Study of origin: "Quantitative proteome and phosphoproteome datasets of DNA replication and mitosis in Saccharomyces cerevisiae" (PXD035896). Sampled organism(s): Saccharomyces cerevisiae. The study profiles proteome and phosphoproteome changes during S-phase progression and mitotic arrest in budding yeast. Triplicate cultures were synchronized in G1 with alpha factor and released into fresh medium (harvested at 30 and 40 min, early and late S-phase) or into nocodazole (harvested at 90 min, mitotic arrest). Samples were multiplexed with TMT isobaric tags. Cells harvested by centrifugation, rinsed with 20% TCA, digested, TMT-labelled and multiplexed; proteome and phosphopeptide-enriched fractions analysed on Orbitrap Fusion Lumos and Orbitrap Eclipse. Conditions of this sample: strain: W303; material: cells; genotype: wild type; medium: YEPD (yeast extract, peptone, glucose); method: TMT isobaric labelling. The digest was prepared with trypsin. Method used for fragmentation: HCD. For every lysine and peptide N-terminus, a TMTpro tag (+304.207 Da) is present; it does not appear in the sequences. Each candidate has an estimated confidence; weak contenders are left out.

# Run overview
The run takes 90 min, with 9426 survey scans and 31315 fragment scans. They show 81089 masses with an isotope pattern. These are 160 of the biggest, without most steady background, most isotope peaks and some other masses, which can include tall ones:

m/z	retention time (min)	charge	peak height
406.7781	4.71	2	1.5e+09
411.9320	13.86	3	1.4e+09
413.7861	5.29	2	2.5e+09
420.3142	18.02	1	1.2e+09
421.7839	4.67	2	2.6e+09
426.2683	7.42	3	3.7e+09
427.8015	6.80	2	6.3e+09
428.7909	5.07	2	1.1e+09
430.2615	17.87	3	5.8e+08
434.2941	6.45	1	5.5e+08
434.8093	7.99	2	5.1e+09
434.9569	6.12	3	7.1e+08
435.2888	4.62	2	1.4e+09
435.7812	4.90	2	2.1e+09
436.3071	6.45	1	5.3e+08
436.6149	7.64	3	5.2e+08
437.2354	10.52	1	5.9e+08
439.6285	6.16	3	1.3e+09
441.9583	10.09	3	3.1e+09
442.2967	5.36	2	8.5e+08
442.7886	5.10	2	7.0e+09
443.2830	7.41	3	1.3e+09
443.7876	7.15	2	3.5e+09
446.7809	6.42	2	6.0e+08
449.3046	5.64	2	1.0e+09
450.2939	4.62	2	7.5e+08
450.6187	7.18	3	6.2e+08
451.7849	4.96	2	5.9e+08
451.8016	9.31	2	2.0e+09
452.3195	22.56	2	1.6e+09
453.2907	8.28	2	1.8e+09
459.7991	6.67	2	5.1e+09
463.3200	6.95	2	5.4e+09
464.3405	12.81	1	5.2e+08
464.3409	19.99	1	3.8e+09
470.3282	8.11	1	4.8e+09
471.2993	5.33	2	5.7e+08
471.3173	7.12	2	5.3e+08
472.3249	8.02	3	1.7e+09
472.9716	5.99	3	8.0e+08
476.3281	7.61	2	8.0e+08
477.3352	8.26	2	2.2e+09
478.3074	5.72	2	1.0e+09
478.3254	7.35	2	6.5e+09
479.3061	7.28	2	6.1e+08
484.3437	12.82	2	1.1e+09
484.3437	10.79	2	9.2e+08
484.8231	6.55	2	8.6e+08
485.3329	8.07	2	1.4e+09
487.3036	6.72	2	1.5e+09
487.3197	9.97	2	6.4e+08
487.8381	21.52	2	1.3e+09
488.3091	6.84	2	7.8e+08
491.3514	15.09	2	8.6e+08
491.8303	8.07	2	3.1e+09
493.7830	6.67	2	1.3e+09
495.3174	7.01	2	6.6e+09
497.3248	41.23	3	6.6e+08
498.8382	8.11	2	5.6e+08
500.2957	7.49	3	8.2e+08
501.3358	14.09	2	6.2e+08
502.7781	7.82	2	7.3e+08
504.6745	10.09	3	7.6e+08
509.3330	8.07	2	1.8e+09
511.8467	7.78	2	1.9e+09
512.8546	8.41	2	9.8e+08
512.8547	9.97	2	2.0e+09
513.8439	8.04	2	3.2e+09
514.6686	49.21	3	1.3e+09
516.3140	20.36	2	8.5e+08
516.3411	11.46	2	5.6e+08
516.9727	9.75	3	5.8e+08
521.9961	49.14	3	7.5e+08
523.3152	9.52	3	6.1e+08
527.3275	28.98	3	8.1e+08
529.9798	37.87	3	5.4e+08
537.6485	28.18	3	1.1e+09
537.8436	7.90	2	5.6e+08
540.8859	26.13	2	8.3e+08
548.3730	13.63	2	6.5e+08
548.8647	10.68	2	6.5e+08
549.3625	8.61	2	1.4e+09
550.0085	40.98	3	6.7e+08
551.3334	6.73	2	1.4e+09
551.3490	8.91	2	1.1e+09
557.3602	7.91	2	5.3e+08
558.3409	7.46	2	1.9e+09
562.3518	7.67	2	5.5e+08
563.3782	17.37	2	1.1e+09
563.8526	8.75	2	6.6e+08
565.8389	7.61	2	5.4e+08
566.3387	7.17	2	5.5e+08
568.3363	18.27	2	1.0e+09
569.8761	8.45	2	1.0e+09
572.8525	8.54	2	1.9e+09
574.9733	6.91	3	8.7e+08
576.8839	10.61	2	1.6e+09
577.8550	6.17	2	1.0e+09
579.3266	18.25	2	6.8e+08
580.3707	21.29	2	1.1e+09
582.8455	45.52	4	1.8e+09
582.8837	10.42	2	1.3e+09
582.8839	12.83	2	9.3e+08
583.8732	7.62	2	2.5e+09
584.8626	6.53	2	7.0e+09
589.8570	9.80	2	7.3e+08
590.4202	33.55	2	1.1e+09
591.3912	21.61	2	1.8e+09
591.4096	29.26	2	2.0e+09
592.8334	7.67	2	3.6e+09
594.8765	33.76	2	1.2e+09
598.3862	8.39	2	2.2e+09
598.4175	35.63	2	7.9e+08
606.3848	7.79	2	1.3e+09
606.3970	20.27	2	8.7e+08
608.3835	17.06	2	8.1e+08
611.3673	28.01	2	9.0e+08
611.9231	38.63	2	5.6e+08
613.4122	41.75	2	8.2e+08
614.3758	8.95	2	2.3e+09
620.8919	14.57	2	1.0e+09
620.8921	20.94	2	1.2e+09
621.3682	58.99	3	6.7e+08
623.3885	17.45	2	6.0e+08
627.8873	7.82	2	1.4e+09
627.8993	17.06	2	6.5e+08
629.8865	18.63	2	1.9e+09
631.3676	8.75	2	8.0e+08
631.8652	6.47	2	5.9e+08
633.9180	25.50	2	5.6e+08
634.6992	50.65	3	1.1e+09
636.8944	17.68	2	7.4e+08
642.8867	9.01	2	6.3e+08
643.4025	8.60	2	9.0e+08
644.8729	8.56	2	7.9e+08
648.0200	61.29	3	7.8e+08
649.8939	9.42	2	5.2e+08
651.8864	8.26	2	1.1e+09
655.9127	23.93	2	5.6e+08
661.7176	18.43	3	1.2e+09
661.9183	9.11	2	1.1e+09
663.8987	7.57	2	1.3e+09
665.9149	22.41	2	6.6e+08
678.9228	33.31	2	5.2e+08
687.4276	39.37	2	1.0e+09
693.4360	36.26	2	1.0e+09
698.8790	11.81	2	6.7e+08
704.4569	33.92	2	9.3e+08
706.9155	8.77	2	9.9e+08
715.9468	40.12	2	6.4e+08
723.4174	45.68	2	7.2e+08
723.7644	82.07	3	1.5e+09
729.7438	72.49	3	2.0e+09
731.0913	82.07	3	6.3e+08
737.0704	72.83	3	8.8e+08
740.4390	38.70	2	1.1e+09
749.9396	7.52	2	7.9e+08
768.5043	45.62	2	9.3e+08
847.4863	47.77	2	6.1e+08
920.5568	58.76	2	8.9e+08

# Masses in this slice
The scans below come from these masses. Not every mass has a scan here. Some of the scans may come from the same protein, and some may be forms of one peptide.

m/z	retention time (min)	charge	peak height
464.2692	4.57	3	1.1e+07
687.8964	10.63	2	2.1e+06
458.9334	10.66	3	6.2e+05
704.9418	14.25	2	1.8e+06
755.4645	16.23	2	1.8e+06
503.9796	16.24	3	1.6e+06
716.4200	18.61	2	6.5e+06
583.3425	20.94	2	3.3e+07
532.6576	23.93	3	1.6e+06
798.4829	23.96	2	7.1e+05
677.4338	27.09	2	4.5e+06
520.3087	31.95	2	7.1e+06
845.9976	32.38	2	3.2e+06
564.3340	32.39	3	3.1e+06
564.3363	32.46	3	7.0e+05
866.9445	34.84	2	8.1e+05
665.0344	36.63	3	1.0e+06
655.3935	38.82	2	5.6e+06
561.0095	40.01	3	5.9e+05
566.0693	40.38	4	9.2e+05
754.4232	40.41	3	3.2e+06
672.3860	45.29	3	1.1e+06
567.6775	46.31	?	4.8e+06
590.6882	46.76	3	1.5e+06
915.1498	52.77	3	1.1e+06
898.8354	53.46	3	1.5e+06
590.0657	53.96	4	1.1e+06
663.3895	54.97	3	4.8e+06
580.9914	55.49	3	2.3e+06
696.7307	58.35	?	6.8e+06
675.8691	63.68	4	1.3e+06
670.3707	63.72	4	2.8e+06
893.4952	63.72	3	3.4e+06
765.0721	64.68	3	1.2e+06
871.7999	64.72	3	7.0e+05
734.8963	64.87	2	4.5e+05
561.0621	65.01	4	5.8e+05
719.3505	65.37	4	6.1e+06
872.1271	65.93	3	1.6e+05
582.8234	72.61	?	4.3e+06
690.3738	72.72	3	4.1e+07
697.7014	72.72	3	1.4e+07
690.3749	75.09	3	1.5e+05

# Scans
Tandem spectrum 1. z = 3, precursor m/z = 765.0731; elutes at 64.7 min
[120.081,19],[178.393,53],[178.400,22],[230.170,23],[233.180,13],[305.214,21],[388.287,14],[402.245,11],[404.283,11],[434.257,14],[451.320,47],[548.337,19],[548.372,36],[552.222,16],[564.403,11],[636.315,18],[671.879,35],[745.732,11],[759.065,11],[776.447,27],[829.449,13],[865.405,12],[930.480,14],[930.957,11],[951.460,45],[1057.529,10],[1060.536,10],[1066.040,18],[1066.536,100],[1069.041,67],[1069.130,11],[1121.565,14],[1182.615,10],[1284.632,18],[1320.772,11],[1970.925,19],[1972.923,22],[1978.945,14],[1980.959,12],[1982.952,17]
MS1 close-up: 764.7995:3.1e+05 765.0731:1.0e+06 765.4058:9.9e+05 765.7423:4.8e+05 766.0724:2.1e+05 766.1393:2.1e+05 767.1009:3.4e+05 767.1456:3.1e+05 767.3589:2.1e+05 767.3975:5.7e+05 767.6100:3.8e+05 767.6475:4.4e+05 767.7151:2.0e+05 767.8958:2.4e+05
Sequence: ESDSIDSALEELNLK + a sodium ion in place of a proton (+21.982 Da) (site open) (possible, 40%)
Fragment matches: 451.320 = y1+; 951.460 = b6+; 671.879 = y9++; 305.214 = intact tag; 636.315 = b3+; 434.257 = b1+; 930.480 = y14++; 829.449 = y12++; 759.065 = precursor-H2O+++; 564.403 = y2+

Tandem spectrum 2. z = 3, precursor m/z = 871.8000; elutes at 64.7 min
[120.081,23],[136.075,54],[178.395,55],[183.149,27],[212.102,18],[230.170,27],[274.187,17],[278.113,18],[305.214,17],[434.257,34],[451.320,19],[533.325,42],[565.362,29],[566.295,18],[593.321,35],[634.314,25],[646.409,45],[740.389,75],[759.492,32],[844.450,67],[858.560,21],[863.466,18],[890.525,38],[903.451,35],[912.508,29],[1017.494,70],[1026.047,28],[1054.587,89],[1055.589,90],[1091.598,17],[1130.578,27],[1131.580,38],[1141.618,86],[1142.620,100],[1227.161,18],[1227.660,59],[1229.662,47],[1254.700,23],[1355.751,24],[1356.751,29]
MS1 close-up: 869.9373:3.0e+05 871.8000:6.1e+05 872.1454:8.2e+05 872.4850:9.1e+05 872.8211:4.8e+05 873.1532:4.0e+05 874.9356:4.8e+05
Sequence: SNSFYNLQTISPIPISGSEVR (confident, 99%)
Fragment matches: 1142.620 = y11+ 13C; 1055.589 = y10+ 13C; 1054.587 = y10+; 1141.618 = y11+; 740.389 = b4+; 1017.494 = b6+; 844.450 = y8+; 136.075 = imm Y; 1131.580 = b7+ 13C; 593.321 = b3+; 903.451 = b5+; 1356.751 = y13+ 13C; 1130.578 = b7+; 634.314 = y6+; 1355.751 = y13+; 1254.700 = y12+; 120.081 = imm F; 278.113 = internal-YN; 274.187 = y2+; 305.214 = intact tag

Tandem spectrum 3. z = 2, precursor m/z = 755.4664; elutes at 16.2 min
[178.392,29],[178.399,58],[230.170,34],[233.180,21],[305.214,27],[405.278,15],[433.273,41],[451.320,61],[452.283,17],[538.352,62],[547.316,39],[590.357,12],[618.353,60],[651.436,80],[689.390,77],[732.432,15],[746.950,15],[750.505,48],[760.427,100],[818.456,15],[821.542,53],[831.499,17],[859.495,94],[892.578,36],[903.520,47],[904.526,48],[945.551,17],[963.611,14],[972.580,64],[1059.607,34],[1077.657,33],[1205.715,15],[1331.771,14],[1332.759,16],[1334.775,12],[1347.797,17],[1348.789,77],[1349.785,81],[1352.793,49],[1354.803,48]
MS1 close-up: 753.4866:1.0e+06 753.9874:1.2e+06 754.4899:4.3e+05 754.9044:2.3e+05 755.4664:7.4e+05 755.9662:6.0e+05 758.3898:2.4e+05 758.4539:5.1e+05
Sequence: QNAAAVLSK (confident, 99%)
Fragment matches: 760.427 = b5+; 859.495 = b6+; 651.436 = y3+; 689.390 = b4+; 972.580 = b7+; 538.352 = y2+; 451.320 = y1+; 618.353 = b3+; 821.542 = y5+; 750.505 = y4+; 433.273 = b1+; 547.316 = b2+; 892.578 = y6+; 1059.607 = b8+; 1077.657 = y8+; 305.214 = intact tag; 831.499 = a6+; 405.278 = a1+; 746.950 = precursor-NH3++; 732.432 = a5+; 963.611 = y7+; 590.357 = a3+

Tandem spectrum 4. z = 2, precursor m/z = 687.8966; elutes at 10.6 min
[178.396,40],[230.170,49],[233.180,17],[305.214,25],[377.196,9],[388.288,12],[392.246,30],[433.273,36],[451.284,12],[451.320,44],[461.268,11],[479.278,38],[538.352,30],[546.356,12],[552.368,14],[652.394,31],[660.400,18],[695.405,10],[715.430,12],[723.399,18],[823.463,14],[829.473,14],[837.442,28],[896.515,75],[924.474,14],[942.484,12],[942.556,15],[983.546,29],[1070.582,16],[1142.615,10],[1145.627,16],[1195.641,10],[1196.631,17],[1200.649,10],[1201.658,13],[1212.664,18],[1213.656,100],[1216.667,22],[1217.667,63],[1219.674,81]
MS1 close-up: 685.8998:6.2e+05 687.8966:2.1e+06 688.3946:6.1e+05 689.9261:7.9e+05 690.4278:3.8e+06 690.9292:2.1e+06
Sequence: SSPFNSK (confident, 98%)
Fragment matches: 896.515 = y5+; 451.320 = y1+; 479.278 = b2+; 652.394 = y3+; 392.246 = b1+; 538.352 = y2+; 983.546 = y6+; 837.442 = b5+; 305.214 = intact tag; 723.399 = b4+; 924.474 = b6+; 451.284 = a2+; 461.268 = b2-H2O+; 695.405 = a4+

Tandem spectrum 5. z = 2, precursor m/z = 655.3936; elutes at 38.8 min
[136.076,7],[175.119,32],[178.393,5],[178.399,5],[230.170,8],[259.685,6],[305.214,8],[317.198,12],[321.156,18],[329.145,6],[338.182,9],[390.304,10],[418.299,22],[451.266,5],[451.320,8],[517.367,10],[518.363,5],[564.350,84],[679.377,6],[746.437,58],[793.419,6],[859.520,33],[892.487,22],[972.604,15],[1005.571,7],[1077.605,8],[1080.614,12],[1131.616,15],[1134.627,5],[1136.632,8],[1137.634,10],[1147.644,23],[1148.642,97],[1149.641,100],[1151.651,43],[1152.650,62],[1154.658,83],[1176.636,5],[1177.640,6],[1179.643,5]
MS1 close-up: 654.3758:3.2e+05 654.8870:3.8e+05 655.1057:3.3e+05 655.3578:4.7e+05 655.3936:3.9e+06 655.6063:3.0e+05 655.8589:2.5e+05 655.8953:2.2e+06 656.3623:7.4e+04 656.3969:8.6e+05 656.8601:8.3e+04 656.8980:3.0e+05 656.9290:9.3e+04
Sequence: IVNDLIYR (confident, 99%)
Fragment matches: 564.350 = y4+; 746.437 = b4+; 859.520 = b5+; 175.119 = y1+; 892.487 = y7+; 418.299 = b1+; 321.156 = y2-NH3+; 972.604 = b6+; 517.367 = b2+; 390.304 = a1+; 338.182 = y2+; 305.214 = intact tag; 136.076 = imm Y; 679.377 = y5+; 329.145 = internal-VND; 793.419 = y6+; 451.266 = y3+

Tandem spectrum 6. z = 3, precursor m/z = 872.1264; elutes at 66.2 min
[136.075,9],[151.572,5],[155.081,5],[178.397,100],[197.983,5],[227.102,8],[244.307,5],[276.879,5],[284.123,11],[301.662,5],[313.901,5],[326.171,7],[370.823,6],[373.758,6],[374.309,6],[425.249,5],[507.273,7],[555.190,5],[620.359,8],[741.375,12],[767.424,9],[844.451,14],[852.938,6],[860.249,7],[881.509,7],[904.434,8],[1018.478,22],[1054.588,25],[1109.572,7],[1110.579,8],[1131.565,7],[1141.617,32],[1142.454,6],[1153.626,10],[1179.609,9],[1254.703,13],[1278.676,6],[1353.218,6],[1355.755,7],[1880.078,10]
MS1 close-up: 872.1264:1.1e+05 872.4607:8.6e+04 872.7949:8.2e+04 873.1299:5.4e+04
Relative to scan 2, the neutral mass is about 0.98 Da heavier. The peaks in common include scan 2's y8+, y10+, y11+, y12+ and y13+. Shifted by that mass: that scan's b4+ to 741.375, b5+ to 904.434, b6+ to 1018.478, b7+ to 1131.565.
Sequence: SN(+0.98)SFYNLQTISPIPISGSEVR (confident, 98%)
Fragment matches: 1141.617 = y11+; 1054.588 = y10+; 1018.478 = b6+; 844.451 = y8+; 1254.703 = y12+; 741.375 = b4+; 136.075 = imm Y; 904.434 = b5+; 1355.755 = y13+; 1131.565 = b7+; 507.273 = b2+

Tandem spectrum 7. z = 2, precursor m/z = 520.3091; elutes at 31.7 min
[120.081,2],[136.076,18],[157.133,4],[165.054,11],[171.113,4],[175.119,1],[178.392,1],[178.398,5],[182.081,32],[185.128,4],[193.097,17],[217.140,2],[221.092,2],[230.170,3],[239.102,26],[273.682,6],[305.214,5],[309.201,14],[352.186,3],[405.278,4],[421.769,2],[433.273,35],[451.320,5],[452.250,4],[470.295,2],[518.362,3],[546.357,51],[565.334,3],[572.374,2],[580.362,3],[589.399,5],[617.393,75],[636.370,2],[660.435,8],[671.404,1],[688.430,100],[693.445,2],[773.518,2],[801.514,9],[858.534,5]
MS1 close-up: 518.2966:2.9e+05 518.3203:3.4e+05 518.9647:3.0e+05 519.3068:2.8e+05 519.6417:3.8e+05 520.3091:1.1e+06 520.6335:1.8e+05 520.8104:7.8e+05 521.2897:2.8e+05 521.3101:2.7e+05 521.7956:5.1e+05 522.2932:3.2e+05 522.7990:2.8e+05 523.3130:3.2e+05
Sequence: QLAALGY (confident, 99%)
Fragment matches: 688.430 = b4+; 617.393 = b3+; 546.357 = b2+; 433.273 = b1+; 182.081 = y1+; 239.102 = y2+; 136.076 = imm Y; 801.514 = b5+; 660.435 = a4+; 305.214 = intact tag; 589.399 = a3+; 858.534 = b6+; 157.133 = internal-LA-CO; 405.278 = a1+; 185.128 = internal-LA; 171.113 = internal-LG; 518.362 = a2+; 352.186 = y3+; 773.518 = a5+; 221.092 = y2-H2O+; 671.404 = b4-NH3+

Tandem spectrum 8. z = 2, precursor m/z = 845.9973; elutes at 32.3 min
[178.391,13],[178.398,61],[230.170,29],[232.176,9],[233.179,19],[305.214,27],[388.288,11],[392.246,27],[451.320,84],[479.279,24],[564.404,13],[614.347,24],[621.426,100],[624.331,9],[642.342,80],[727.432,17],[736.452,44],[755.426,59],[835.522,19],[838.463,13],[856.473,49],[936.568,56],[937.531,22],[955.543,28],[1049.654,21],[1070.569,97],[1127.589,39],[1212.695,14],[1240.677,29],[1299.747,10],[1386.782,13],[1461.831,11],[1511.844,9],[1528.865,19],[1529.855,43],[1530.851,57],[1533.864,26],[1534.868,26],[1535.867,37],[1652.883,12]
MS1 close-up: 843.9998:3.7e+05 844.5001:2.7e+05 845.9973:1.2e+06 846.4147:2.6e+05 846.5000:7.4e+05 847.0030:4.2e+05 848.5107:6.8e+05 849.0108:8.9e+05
Sequence: SSYITVDGIK (confident, 99%)
Fragment matches: 621.426 = y3+; 1070.569 = b7+; 451.320 = y1+; 642.342 = b3+; 755.426 = b4+; 936.568 = y6+; 856.473 = b5+; 736.452 = y4+; 1127.589 = b8+; 1240.677 = b9+; 955.543 = b6+; 392.246 = b1+; 305.214 = intact tag; 614.347 = a3+; 479.279 = b2+; 937.531 = b6-H2O+; 1049.654 = y7+; 835.522 = y5+; 727.432 = a4+; 838.463 = b5-H2O+; 564.404 = y2+; 1299.747 = y9+; 624.331 = b3-H2O+

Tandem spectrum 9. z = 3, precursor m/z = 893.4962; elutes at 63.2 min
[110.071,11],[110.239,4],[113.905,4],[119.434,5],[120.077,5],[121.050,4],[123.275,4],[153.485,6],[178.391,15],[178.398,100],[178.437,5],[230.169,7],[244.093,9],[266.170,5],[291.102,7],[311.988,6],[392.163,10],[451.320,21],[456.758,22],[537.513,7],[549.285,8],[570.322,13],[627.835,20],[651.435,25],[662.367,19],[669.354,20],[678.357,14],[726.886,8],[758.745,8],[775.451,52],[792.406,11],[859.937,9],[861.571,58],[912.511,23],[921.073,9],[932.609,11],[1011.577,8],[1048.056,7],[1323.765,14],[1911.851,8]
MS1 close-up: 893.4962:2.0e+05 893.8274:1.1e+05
Sequence: DELLHVQDTPMYAPISLK (confident, 99%)
Fragment matches: 861.571 = y5+; 775.451 = b4+; 651.435 = y3+; 912.511 = b5+; 456.758 = b5++; 451.320 = y1+; 669.354 = b9-H2O++; 627.835 = b8++; 662.367 = b3+; 1323.765 = y9+; 678.357 = b9++; 570.322 = b7++; 792.406 = b11++; 110.071 = imm H; 932.609 = y6+; 392.163 = internal-PMY; 244.093 = internal-QD; 549.285 = b2+; 1011.577 = b6+; 726.886 = b10++

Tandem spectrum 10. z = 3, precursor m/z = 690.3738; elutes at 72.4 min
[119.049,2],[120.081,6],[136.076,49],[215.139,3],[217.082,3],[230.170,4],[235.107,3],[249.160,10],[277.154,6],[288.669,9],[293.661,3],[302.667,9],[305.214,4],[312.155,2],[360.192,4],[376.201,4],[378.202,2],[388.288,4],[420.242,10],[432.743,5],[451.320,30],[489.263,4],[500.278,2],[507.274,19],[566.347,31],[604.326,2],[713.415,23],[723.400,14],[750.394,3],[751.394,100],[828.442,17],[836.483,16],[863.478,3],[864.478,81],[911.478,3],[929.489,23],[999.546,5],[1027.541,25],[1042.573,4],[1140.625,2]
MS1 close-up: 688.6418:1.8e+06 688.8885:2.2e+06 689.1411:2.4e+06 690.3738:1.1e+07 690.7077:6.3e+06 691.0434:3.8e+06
Sequence: DSPFIYLTDFDK (confident, 99%)
Fragment matches: 751.394 = b4+; 864.478 = b5+; 136.076 = imm Y; 566.347 = y2+; 451.320 = y1+; 1027.541 = b6+; 713.415 = y3+; 929.489 = y5+; 507.274 = b2+; 828.442 = y4+; 836.483 = a5+; 723.400 = a4+; 420.242 = b1+; 249.160 = internal-IY-CO; 120.081 = imm F; 277.154 = internal-IY; 999.546 = a6+; 305.214 = intact tag; 1042.573 = y6+; 489.263 = b2-H2O+; 360.192 = internal-YLT-H2O; 217.082 = internal-TD; 911.478 = y5-H2O+; 215.139 = internal-LT; 1140.625 = b7+; 378.202 = internal-YLT; 604.326 = b3+

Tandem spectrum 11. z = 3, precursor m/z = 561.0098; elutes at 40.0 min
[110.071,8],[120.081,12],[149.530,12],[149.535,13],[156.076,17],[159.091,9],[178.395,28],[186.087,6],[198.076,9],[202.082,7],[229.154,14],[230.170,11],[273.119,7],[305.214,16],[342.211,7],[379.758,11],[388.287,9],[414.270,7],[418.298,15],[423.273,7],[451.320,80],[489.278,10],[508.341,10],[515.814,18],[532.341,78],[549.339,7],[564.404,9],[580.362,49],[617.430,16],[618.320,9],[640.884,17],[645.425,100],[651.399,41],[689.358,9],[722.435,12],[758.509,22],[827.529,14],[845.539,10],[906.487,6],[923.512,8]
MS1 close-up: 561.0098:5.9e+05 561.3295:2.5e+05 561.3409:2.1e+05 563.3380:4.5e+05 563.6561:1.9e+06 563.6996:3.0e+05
Sequence: LNILSNAAEK (confident, 99%)
Fragment matches: 645.425 = b3+; 451.320 = y1+; 532.341 = b2+; 580.362 = y2+; 651.399 = y3+; 758.509 = b4+; 305.214 = intact tag; 617.430 = a3+; 418.298 = b1+; 827.529 = b5-H2O+; 722.435 = y4+; 845.539 = b5+; 923.512 = y6+; 202.082 = internal-SN; 273.119 = internal-SNA; 186.087 = internal-NA; 906.487 = y6-NH3+

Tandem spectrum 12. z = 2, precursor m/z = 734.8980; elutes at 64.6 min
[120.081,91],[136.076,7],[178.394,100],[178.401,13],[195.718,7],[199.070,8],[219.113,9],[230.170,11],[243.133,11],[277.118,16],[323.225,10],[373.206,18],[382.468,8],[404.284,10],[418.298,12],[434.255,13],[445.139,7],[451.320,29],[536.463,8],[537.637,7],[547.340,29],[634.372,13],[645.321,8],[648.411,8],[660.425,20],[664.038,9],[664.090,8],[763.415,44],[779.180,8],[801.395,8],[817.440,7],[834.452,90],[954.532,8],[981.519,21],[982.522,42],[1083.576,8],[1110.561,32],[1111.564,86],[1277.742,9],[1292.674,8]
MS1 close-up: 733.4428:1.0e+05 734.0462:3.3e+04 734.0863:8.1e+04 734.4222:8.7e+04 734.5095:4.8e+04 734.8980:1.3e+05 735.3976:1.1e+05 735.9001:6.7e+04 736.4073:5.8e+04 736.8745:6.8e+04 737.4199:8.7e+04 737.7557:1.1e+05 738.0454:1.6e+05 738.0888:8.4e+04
Sequence: EISEAFEILN (confident, 99%)
Fragment matches: 120.081 = imm F; 834.452 = b5+; 763.415 = b4+; 1110.561 = b7+; 547.340 = b2+; 981.519 = b6+; 434.255 = b1+; 634.372 = b3+

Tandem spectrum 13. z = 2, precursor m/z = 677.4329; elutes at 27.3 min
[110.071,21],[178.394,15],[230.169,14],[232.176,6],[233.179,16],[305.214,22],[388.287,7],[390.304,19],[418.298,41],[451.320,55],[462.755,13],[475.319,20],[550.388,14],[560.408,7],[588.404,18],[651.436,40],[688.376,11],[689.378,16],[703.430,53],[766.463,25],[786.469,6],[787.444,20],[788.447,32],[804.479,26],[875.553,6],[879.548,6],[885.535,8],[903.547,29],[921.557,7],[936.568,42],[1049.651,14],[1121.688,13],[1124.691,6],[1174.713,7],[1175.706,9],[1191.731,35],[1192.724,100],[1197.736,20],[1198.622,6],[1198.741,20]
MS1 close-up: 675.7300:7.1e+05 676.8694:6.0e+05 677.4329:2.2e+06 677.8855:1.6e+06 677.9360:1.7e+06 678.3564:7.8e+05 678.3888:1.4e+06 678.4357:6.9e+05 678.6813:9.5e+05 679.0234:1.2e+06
Sequence: LGIDTVK (confident, 99%)
Fragment matches: 451.320 = y1+; 703.430 = b4+; 936.568 = y6+; 418.298 = b1+; 651.436 = y3+; 903.547 = b6+; 804.479 = b5+; 766.463 = y4+; 305.214 = intact tag; 475.319 = b2+; 390.304 = a1+; 588.404 = b3+; 550.388 = y2+; 885.535 = b6-H2O+; 560.408 = a3+; 879.548 = y5+; 875.553 = a6+; 786.469 = b5-H2O+

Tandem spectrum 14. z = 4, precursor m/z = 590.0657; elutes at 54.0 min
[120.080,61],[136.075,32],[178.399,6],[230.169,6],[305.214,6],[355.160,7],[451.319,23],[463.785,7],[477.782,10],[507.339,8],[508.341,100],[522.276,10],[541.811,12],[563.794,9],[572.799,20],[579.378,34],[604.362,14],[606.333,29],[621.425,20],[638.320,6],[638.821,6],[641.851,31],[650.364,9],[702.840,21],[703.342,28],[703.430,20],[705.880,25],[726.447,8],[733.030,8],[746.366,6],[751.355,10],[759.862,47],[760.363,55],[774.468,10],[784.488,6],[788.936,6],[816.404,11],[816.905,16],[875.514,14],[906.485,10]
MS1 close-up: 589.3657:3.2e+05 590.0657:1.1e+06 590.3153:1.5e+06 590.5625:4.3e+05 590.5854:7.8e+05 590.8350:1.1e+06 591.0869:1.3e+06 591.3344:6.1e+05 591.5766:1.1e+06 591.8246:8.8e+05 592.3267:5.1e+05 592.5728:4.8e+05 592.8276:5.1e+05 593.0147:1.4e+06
Sequence: NTGSIEHTMENIFAGK (confident, 99%)
Fragment matches: 508.341 = y2+; 120.080 = imm F; 760.363 = b11++ 13C; 759.862 = b11++; 579.378 = y3+; 703.342 = b10++ 13C; 451.319 = y1+; 702.840 = b10++; 572.799 = b8++; 816.905 = b12++ 13C; 541.811 = y7++; 816.404 = b12++; 906.485 = b6+; 751.355 = b11-NH3++; 522.276 = b7++; 563.794 = b8-H2O++; 726.447 = y4+; 638.821 = b9++ 13C; 638.320 = b9++; 305.214 = intact tag

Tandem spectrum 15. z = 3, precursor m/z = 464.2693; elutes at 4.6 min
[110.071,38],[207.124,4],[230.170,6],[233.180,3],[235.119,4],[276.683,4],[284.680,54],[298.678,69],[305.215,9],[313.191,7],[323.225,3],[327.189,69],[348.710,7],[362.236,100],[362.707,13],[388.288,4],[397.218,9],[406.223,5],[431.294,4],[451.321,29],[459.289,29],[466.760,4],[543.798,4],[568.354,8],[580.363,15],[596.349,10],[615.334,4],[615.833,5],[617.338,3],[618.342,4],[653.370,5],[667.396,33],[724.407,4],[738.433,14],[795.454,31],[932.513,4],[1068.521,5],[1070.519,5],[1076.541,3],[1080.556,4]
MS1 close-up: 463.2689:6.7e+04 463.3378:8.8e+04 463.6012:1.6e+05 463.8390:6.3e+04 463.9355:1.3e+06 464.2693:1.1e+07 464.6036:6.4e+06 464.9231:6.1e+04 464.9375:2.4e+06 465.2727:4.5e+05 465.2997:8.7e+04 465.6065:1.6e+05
Sequence: GPHGASEK (confident, 99%)
Fragment matches: 362.236 = b1+; 298.678 = b3++; 327.189 = b4++; 110.071 = imm H; 667.396 = y3+; 795.454 = y5+; 451.321 = y1+; 459.289 = b2+; 580.363 = y2+; 738.433 = y4+; 362.707 = b5++; 596.349 = b3+; 397.218 = b6-H2O++; 305.215 = intact tag; 568.354 = a3+; 653.370 = b4+; 406.223 = b6++; 724.407 = b5+; 235.119 = internal-PH; 207.124 = internal-PH-CO; 466.760 = y6++; 431.294 = a2+; 932.513 = y6+

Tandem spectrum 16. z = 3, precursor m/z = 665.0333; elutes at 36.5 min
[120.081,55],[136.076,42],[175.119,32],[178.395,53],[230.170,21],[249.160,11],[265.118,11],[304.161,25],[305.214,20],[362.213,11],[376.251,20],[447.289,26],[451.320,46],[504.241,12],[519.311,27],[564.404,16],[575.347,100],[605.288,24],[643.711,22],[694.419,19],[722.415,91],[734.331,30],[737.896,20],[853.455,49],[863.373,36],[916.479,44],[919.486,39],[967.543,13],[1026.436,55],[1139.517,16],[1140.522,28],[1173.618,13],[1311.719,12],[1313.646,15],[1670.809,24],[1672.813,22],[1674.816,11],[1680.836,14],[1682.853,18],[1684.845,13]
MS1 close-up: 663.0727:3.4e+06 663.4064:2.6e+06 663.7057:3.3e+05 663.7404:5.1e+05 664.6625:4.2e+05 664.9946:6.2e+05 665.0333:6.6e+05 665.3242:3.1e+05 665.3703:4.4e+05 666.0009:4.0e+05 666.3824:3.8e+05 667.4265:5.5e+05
Sequence: VDYPISLNDAQK + a sodium ion in place of a proton (+21.982 Da) (site open) (unlikely, 25%)
Fragment matches: 451.320 = y1+; 136.076 = imm Y; 519.311 = b2+; 737.896 = y10++; 305.214 = intact tag; 1311.719 = y9+

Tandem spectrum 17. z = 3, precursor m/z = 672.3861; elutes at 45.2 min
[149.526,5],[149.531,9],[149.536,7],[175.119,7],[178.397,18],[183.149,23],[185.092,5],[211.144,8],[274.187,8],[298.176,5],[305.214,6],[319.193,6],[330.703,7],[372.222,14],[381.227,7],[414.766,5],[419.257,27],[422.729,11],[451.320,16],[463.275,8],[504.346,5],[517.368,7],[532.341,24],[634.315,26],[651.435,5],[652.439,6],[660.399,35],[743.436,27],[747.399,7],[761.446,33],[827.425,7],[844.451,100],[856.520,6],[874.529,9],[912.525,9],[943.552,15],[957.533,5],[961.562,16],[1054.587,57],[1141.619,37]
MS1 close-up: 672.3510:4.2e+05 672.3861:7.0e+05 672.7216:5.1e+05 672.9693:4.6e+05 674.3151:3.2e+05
Against scan 2, this peptide measures about 598.24 Da lighter. Shared peaks include that scan's y2+, y6+, y8+, y10+ and y11+. Moved by the same mass: scan 2's b6+ to 419.257 (b1+ here), b7+ to 532.341 (b2+ here).
Sequence: NLQTISPIPISGSEVR (confident, 99%)
Fragment matches: 844.451 = y8+; 1054.587 = y10+; 1141.619 = y11+; 660.399 = b3+; 761.446 = b4+; 743.436 = b4-H2O+; 419.257 = b1+; 634.315 = y6+; 532.341 = b2+; 183.149 = internal-PI-CO; 961.562 = b6+; 943.552 = b6-H2O+; 422.729 = y8++; 874.529 = b5+; 211.144 = internal-PI; 274.187 = y2+; 175.119 = y1+; 747.399 = y7+; 827.425 = y8-NH3+; 856.520 = b5-H2O+; 305.214 = intact tag; 504.346 = a2+; 185.092 = internal-SP; 298.176 = internal-ISP; 957.533 = y9+

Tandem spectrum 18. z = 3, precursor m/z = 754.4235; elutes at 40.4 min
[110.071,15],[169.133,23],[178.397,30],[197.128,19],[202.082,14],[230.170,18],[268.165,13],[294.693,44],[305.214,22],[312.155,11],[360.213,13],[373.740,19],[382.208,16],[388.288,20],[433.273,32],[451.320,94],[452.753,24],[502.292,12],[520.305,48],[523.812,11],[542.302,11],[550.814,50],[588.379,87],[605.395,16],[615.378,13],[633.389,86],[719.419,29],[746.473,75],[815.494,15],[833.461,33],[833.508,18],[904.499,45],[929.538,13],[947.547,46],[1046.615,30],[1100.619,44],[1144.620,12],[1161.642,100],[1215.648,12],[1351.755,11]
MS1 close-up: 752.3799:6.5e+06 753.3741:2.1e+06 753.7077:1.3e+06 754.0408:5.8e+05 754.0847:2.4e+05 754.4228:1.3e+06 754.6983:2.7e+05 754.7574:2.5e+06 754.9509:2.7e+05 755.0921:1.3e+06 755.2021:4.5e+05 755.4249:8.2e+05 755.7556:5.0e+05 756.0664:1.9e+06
Sequence: QSILSNVDPVANMHK (confident, 99%)
Fragment matches: 1161.642 = b8+; 451.320 = y1+; 588.379 = y2+; 633.389 = b3+; 746.473 = b4+; 550.814 = y7++; 520.305 = b2+; 947.547 = b6+; 904.499 = y5+; 294.693 = y2++; 1100.619 = y7+; 833.461 = y4+; 433.273 = b1+; 1046.615 = b7+; 719.419 = y3+; 452.753 = y5++; 169.133 = internal-PV-CO; 305.214 = intact tag; 197.128 = internal-PV; 833.508 = b5+; 605.395 = a3+; 382.208 = internal-PVAN; 815.494 = b5-H2O+; 110.071 = imm H; 202.082 = internal-SN; 360.213 = y3++; 268.165 = internal-PVA; 615.378 = b3-H2O+; 929.538 = b6-H2O+; 1215.648 = y8+; 502.292 = y6++; 1144.620 = b8-NH3+; 542.302 = y7-NH3++; 312.155 = internal-VDP

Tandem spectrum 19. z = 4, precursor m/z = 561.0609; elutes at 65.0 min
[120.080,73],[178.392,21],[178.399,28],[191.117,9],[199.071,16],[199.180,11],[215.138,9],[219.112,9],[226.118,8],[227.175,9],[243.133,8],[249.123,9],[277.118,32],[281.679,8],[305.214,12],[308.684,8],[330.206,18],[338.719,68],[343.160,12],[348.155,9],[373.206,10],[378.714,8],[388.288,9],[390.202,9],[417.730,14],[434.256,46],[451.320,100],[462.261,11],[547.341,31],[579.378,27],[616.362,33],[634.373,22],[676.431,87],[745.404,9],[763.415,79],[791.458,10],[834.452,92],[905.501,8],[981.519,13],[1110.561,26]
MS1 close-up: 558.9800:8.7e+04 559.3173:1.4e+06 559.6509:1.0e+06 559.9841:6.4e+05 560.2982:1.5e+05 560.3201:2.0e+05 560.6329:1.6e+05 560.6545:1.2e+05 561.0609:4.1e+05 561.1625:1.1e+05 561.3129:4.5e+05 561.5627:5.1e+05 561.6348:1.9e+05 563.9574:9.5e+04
Compared with scan 12, this peptide measures about 772.43 Da heavier. Recurring here: that scan's b1+, b2+, b3+, b4+, b5+, b6+ and b7+.
Sequence: EISEAFEILNDPQK (confident, 99%)
Fragment matches: 451.320 = y1+; 834.452 = b5+; 676.431 = y3+; 763.415 = b4+; 120.080 = imm F; 338.719 = y3++; 434.256 = b1+; 616.362 = b3-H2O+; 277.118 = internal-FE; 547.341 = b2+; 579.378 = y2+; 1110.561 = b7+; 634.373 = b3+; 330.206 = y3-NH3++; 981.519 = b6+; 343.160 = internal-LND; 305.214 = intact tag; 199.180 = internal-IL-CO; 791.458 = y4+; 249.123 = internal-FE-CO; 390.202 = internal-FEI; 348.155 = internal-EAF; 191.117 = internal-AF-CO; 219.112 = internal-AF; 215.138 = internal-EI-CO; 227.175 = internal-IL; 745.404 = b4-H2O+; 226.118 = internal-PQ; 281.679 = y2-NH3++; 243.133 = internal-EI; 905.501 = y5+

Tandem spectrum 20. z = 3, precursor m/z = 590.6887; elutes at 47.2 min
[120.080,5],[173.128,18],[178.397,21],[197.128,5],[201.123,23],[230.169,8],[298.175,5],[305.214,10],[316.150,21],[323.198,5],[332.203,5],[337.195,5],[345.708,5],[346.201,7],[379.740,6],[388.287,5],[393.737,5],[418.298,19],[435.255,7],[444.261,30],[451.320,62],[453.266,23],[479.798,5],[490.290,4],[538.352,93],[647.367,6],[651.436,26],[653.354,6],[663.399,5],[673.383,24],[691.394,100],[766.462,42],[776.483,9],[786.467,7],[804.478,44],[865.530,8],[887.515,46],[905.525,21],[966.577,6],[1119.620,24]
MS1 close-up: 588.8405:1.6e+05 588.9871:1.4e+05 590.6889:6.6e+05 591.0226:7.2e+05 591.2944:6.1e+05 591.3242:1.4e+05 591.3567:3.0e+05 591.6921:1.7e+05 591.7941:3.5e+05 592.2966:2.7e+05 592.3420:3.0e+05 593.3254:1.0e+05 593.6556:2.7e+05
Sequence: IGDTITVDLSK (confident, 99%)
Fragment matches: 691.394 = b4+; 538.352 = y2+; 451.320 = y1+; 887.515 = b6-H2O+; 804.478 = b5+; 766.462 = y4+; 651.436 = y3+; 1119.620 = b8+; 673.383 = b4-H2O+; 201.123 = internal-TV; 905.525 = b6+; 316.150 = internal-TVD; 418.298 = b1+; 173.128 = internal-TV-CO; 305.214 = intact tag; 776.483 = a5+; 865.530 = y5+; 786.467 = b5-H2O+; 966.577 = y6+; 663.399 = a4+

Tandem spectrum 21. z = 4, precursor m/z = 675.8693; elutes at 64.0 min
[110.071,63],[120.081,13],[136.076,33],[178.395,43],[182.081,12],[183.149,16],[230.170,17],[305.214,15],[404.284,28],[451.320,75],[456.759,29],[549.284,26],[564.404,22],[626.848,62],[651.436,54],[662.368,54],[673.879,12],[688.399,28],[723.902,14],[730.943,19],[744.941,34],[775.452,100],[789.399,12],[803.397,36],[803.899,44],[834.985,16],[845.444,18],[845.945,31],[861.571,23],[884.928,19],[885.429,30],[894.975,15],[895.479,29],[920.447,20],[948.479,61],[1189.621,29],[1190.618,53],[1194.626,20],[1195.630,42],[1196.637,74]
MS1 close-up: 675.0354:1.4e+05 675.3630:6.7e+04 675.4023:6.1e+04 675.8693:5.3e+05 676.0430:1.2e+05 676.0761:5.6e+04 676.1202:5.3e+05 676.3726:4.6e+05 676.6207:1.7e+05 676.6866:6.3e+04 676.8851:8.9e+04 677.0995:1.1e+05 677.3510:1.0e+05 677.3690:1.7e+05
Against scan 9, this peptide measures about 21.98 Da heavier. Shared peaks include scan 9's b2+, b3+, b4+, b5++, y1+, y3+ and y5+. Moved by the same mass, divided by the ion's charge: scan 9's b11++ to 803.397.
Sequence: DELLHVQDTPMYAPISLK with a sodium ion in place of a proton (+21.982 Da) (unlocalised) (probable, 90%)
Fragment matches: 775.452 = b4+; 451.320 = y1+; 110.071 = imm H; 651.436 = y3+; 662.368 = b3+; 803.899 = b11++ 13C; 803.397 = b11++; 136.076 = imm Y; 845.945 = y12++ 13C; 885.429 = b12++ 13C; 895.479 = y13++ 13C; 456.759 = b5++; 549.284 = b2+; 861.571 = y5+; 564.404 = y2+; 920.447 = b13++; 884.928 = b12++; 845.444 = y12++; 305.214 = intact tag; 894.975 = y13++

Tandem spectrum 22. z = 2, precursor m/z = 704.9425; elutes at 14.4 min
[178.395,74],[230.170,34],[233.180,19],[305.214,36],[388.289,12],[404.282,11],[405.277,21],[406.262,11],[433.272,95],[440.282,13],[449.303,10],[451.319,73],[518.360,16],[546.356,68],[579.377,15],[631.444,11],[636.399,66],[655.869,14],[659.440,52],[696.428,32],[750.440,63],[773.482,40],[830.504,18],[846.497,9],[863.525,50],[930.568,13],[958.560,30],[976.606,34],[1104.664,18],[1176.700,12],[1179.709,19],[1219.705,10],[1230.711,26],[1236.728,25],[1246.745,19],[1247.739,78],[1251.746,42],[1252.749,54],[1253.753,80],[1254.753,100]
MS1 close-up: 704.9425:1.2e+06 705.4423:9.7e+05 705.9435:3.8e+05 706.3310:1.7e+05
Sequence: QLLNGQK (confident, 99%)
Fragment matches: 433.272 = b1+; 451.319 = y1+; 546.356 = b2+; 636.399 = y3+; 750.440 = y4+; 659.440 = b3+; 863.525 = y5+; 773.482 = b4+; 305.214 = intact tag; 976.606 = y6+; 696.428 = precursor-NH3++; 958.560 = b6+; 405.277 = a1+; 830.504 = b5+; 518.360 = a2+; 579.377 = y2+; 930.568 = a6+; 631.444 = a3+; 846.497 = y5-NH3+

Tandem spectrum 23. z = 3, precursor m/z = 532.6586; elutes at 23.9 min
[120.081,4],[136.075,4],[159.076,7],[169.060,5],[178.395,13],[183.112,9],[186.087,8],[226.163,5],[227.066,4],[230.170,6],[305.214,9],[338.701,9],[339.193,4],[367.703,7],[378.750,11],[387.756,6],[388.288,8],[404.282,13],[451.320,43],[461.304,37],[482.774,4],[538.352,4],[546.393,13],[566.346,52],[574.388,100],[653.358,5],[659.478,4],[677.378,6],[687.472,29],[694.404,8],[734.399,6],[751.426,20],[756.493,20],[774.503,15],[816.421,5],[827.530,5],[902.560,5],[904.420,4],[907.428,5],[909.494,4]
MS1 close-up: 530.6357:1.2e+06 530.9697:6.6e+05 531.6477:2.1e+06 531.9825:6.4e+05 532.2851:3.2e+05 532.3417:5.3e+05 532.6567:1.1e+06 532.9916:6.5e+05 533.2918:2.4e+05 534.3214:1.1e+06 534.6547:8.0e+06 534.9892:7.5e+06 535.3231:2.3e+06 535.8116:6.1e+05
Sequence: VGIISAGQDK (confident, 99%)
Fragment matches: 574.388 = b3+; 566.346 = y2+; 451.320 = y1+; 461.304 = b2+; 687.472 = b4+; 756.493 = b5-H2O+; 751.426 = y4+; 774.503 = b5+; 546.393 = a3+; 404.282 = b1+; 305.214 = intact tag; 338.701 = y3-H2O++; 186.087 = internal-GQ; 694.404 = y3+; 159.076 = internal-SA; 367.703 = y4-NH3++; 677.378 = y3-NH3+; 734.399 = y4-NH3+; 827.530 = b6-H2O+; 226.163 = y1++; 902.560 = b7+; 339.193 = y3-NH3++; 909.494 = y6+; 659.478 = a4+

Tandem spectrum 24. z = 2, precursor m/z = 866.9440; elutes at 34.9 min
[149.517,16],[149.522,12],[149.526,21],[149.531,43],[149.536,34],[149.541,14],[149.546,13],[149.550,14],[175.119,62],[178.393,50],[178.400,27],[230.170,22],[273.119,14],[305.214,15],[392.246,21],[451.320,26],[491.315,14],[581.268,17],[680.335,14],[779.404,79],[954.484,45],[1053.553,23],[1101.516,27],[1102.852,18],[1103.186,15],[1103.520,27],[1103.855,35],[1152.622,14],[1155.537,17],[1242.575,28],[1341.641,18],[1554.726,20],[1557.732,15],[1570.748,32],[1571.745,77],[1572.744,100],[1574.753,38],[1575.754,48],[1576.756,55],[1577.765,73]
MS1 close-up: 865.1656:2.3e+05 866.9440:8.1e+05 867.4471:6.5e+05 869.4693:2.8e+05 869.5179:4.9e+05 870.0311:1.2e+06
Sequence: SVSFNDVVGYADR (confident, 99%)
Fragment matches: 779.404 = y7+; 175.119 = y1+; 954.484 = b6+; 1242.575 = y11+; 1053.553 = b7+; 392.246 = b1+; 1341.641 = y12+; 1155.537 = y10+; 581.268 = y5+; 305.214 = intact tag; 1152.622 = b8+; 491.315 = b2+; 273.119 = y2-NH3+; 680.335 = y6+

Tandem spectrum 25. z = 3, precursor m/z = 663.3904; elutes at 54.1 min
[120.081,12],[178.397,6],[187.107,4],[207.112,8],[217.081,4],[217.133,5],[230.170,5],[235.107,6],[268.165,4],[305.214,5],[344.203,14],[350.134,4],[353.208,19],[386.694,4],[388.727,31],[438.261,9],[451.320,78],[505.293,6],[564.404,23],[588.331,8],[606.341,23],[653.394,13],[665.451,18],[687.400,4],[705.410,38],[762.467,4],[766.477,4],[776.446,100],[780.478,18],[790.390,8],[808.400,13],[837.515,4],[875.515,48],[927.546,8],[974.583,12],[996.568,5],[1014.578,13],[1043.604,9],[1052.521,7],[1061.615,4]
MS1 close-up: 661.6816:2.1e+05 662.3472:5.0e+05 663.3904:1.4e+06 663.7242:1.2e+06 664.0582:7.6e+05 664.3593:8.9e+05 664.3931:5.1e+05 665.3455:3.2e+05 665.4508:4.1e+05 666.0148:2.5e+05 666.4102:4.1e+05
Sequence: AETVAVVSFDTIK (confident, 99%)
Fragment matches: 776.446 = b5+; 451.320 = y1+; 875.515 = b6+; 705.410 = b4+; 564.404 = y2+; 606.341 = b3+; 780.478 = y4+; 665.451 = y3+; 1014.578 = y6+; 974.583 = b7+; 120.081 = imm F; 1043.604 = b8-H2O+; 588.331 = b3-H2O+; 927.546 = y5+; 207.112 = internal-SF-CO; 235.107 = internal-SF; 505.293 = b2+; 305.214 = intact tag; 996.568 = y6-H2O+; 1061.615 = b8+; 187.107 = internal-VS; 217.081 = internal-DT; 762.467 = y4-H2O+; 687.400 = b4-H2O+; 350.134 = internal-SFD

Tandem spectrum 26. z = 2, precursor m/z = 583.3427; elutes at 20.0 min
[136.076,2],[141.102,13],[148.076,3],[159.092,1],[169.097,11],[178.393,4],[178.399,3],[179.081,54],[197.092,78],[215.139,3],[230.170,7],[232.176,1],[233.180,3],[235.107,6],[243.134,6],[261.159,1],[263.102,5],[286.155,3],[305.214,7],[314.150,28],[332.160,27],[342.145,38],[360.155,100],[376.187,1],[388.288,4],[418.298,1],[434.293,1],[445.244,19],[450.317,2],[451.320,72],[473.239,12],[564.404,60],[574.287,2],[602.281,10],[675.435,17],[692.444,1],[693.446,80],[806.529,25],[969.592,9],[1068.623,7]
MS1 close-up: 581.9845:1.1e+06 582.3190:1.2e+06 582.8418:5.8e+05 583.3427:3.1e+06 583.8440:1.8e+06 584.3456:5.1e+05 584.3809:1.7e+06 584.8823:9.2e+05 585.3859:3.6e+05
Sequence: unidentified

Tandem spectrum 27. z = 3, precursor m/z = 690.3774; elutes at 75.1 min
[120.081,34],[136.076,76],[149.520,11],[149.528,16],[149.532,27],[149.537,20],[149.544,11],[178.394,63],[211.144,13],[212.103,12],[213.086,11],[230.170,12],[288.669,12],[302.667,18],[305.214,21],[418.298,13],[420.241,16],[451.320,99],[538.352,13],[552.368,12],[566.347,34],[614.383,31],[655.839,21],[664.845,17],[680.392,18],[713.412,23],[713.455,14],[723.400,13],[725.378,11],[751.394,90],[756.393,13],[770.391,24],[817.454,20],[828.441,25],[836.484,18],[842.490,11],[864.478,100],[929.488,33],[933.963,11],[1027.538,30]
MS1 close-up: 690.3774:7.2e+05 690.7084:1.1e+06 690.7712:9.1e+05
The same precursor as scan 10, but 3 min later. Recurring here: that scan's b4+, b5+, b6+, y1+, y2+, y3+, y4+ and y5+.
Sequence: DSPFIYLTDFDK (confident, 99%)
Fragment matches: 864.478 = b5+; 451.320 = y1+; 751.394 = b4+; 136.076 = imm Y; 566.347 = y2+; 120.081 = imm F; 929.488 = y5+; 1027.538 = b6+; 828.441 = y4+; 713.412 = y3+; 305.214 = intact tag; 836.484 = a5+; 420.241 = b1+; 723.400 = a4+

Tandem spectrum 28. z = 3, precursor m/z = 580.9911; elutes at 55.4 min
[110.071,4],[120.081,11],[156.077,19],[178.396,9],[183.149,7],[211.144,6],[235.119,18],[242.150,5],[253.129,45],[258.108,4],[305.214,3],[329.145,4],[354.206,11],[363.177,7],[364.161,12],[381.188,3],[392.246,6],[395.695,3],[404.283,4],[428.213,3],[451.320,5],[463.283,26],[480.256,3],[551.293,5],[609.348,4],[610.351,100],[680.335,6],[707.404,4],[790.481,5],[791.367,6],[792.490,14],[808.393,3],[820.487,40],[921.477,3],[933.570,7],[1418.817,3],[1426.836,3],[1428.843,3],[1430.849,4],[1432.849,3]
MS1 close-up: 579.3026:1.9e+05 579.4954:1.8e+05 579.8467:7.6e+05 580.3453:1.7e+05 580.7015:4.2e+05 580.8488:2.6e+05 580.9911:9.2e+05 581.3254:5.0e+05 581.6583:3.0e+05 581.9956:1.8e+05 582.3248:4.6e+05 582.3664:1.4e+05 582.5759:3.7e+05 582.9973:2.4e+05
Sequence: SAFPLLQEAVQPH (confident, 99%)
Fragment matches: 610.351 = b3+; 253.129 = y2+; 820.487 = b5+; 463.283 = b2+; 156.077 = y1+; 235.119 = y2-H2O+; 792.490 = a5+; 364.161 = y3-NH3+; 120.081 = imm F; 183.149 = internal-PL-CO; 933.570 = b6+; 363.177 = y3-H2O+; 211.144 = internal-PL; 392.246 = b1+; 680.335 = y6+; 791.367 = y7-NH3+; 242.150 = internal-LQ; 551.293 = y5+; 258.108 = internal-QE; 707.404 = b4+; 110.071 = imm H; 329.145 = internal-QEA; 921.477 = y8+; 428.213 = internal-QEAV; 381.188 = y3+; 480.256 = y4+; 395.695 = y7-H2O++; 305.214 = intact tag; 808.393 = y7+

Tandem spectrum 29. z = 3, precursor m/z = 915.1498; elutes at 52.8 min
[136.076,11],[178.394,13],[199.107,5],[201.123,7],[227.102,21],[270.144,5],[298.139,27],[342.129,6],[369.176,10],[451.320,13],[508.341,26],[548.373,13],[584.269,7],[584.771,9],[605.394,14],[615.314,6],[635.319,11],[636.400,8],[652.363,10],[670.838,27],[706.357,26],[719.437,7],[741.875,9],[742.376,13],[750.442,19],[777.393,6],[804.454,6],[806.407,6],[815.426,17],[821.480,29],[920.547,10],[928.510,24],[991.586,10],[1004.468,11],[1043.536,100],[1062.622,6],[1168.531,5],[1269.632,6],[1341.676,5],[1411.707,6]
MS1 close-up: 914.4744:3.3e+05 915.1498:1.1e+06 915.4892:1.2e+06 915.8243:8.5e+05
Sequence: no reliable match

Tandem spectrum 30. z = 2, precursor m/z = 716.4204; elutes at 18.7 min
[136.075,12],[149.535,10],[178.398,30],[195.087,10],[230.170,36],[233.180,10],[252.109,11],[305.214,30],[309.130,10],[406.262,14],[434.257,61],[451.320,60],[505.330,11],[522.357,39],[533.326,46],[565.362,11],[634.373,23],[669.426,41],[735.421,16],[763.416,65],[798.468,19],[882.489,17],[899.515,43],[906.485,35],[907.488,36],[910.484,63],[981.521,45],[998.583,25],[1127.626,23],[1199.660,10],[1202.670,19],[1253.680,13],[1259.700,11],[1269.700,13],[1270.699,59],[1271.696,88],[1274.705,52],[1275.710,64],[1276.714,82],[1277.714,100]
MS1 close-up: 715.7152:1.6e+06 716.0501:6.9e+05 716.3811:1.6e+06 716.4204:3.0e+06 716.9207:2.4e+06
Sequence: EVTEFAK (confident, 99%)
Fragment matches: 763.416 = b4+; 910.484 = b5+; 434.257 = b1+; 451.320 = y1+; 533.326 = b2+; 981.521 = b6+; 899.515 = y5+; 669.426 = y3+; 522.357 = y2+; 305.214 = intact tag; 998.583 = y6+; 634.373 = b3+; 798.468 = y4+; 882.489 = y5-NH3+; 735.421 = a4+; 406.262 = a1+; 505.330 = a2+

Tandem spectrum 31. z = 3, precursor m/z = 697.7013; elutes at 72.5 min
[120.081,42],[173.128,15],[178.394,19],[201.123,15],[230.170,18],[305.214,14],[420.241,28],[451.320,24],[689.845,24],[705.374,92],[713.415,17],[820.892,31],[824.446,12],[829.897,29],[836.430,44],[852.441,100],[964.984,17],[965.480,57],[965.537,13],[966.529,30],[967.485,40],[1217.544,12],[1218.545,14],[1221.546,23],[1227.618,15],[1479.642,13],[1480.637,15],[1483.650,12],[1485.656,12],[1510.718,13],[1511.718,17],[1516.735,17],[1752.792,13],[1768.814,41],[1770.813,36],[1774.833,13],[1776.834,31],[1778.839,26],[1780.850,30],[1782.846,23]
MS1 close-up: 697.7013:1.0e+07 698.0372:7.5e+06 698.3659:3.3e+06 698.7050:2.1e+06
Sequence: no reliable match

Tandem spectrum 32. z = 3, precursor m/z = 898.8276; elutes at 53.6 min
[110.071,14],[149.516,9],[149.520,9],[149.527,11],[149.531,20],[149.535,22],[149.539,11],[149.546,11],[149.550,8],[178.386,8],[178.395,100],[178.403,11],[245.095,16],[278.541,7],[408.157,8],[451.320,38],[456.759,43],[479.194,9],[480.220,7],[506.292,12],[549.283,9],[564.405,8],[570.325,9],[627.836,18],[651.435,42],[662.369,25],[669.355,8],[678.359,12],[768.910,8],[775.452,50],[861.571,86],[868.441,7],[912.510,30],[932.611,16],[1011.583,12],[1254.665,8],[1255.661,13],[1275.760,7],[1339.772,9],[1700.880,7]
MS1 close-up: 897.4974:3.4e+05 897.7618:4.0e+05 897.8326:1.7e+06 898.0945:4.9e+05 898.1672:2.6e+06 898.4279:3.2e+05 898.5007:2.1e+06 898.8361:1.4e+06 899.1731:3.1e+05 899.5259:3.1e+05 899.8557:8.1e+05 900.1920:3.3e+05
Relative to scan 9, the neutral mass is about 15.99 Da heavier. Recurring here: that scan's b6+, b7++, b8++, b9++, y1+, y3+, y5+ and y6+. Moved by the same mass: that scan's y9+ to 1339.772.
Sequence: DELLHVQDTPM(+15.99)YAPISLK (confident, 99%)
Fragment matches: 861.571 = y5+; 775.452 = b4+; 456.759 = b5++; 651.435 = y3+; 451.320 = y1+; 912.510 = b5+; 662.369 = b3+; 627.836 = b8++; 245.095 = internal-PM(+15.99); 932.611 = y6+; 110.071 = imm H; 1011.583 = b6+; 678.359 = b9++; 506.292 = b6++; 1339.772 = y9+; 549.283 = b2+; 479.194 = internal-PM(+15.99)YA; 570.325 = b7++; 669.355 = b9-H2O++; 408.157 = internal-PM(+15.99)Y; 564.405 = y2+; 1254.665 = b8+; 480.220 = internal-HVQD; 1275.760 = y9-CH4SO+

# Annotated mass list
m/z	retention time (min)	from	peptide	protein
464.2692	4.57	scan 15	GPHGASEK	SIS1
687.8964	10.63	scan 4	SSPFNSK	BUD14
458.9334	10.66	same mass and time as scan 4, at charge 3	SSPFNSK	BUD14
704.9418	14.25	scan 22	QLLNGQK	RPL16A
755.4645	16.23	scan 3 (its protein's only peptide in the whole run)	QNAAAVLSK	SPL2 (rests on one peptide)
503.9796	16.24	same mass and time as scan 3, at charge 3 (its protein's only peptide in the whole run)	QNAAAVLSK	SPL2 (rests on one peptide)
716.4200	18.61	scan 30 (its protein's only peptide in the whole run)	EVTEFAK	ALB of Homo sapiens, a contaminant (rests on one peptide)
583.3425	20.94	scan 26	no label	-
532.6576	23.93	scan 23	VGIISAGQDK	YTM1
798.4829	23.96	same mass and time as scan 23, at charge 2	VGIISAGQDK	YTM1
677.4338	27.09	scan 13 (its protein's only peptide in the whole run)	LGIDTVK	ATG42 (rests on one peptide)
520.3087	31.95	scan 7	QLAALGY	RPL16A
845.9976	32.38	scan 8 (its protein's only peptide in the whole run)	SSYITVDGIK	GNP1 (rests on one peptide)
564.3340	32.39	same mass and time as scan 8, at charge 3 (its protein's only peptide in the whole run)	SSYITVDGIK	GNP1 (rests on one peptide)
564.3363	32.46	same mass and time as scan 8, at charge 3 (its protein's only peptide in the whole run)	SSYITVDGIK	GNP1 (rests on one peptide)
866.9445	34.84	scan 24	SVSFNDVVGYADR	BUD14
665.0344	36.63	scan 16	VDYPISLNDAQK, carrying a sodium ion in place of a proton (+21.982 Da) at an undetermined site (only a guess)	SIS1, if the peptide is right
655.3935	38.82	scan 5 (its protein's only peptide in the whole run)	IVNDLIYR	SEC21 (rests on one peptide)
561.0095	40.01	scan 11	LNILSNAAEK	BUD14
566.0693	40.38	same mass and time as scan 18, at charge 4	QSILSNVDPVANMHK	MLF3
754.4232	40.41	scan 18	QSILSNVDPVANMHK	MLF3
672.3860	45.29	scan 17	NLQTISPIPISGSEVR	MLF3
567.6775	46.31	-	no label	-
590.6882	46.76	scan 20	IGDTITVDLSK	DLD1
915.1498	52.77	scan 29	no label	-
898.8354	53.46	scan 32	DELLHVQDTPM(+15.99)YAPISLK	YTM1
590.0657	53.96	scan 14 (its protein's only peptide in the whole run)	NTGSIEHTMENIFAGK	CUE4 (rests on one peptide)
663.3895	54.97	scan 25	AETVAVVSFDTIK	DLD1
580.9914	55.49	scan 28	SAFPLLQEAVQPH	RPA135
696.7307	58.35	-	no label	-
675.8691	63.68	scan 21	DELLHVQDTPMYAPISLK, carrying a sodium ion in place of a proton (+21.982 Da) at an undetermined site	YTM1
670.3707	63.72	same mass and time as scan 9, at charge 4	DELLHVQDTPMYAPISLK	YTM1
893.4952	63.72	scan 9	DELLHVQDTPMYAPISLK	YTM1
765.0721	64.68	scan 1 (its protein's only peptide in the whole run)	ESDSIDSALEELNLK + a sodium ion in place of a proton (+21.982 Da) (site open) (only a guess)	LGE1, if the peptide is right (rests on one peptide)
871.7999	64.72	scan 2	SNSFYNLQTISPIPISGSEVR	MLF3
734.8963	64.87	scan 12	EISEAFEILN	SIS1
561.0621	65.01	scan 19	EISEAFEILNDPQK	SIS1
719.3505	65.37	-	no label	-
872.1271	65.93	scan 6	SN(+0.98)SFYNLQTISPIPISGSEVR	MLF3
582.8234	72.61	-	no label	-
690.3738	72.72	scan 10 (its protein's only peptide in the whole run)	DSPFIYLTDFDK	LGE1 (rests on one peptide)
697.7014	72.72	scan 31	no label	-
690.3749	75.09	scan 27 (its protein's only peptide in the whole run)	DSPFIYLTDFDK	LGE1 (rests on one peptide)

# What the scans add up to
- Scans 2, 6, 17 and 18: 3 peptides of Protein MLF3 (MLF3, P32047). These scans cover residues 46-66 and 328-342 of its 452 residues.
- Scans 4, 11 and 24: 3 peptides of Bud site selection protein 14 (BUD14, P27637). These scans cover residues 96-112 and 376-388 of its 709 residues.
- Scans 7 and 22: 2 peptides of Large ribosomal subunit protein uL13A (RPL16A, P26784). These scans cover residues 26-32 and 193-199 of its 199 residues.
- Scans 9, 21, 23 and 32: 2 peptides of Ribosome biogenesis protein YTM1 (YTM1, Q12024). These scans cover residues 18-35 and 438-447 of its 460 residues.
- Scans 12, 15 and 19: 3 peptides of Protein SIS1 (SIS1, P25294). These scans cover residues 47-60 and 207-214 of its 352 residues. Scan 16 may belong here too.
- Scans 20 and 25: 2 peptides of D-lactate dehydrogenase [cytochrome] 1, mitochondrial (DLD1, P32891). These scans cover residues 195-205 and 330-342 of its 587 residues.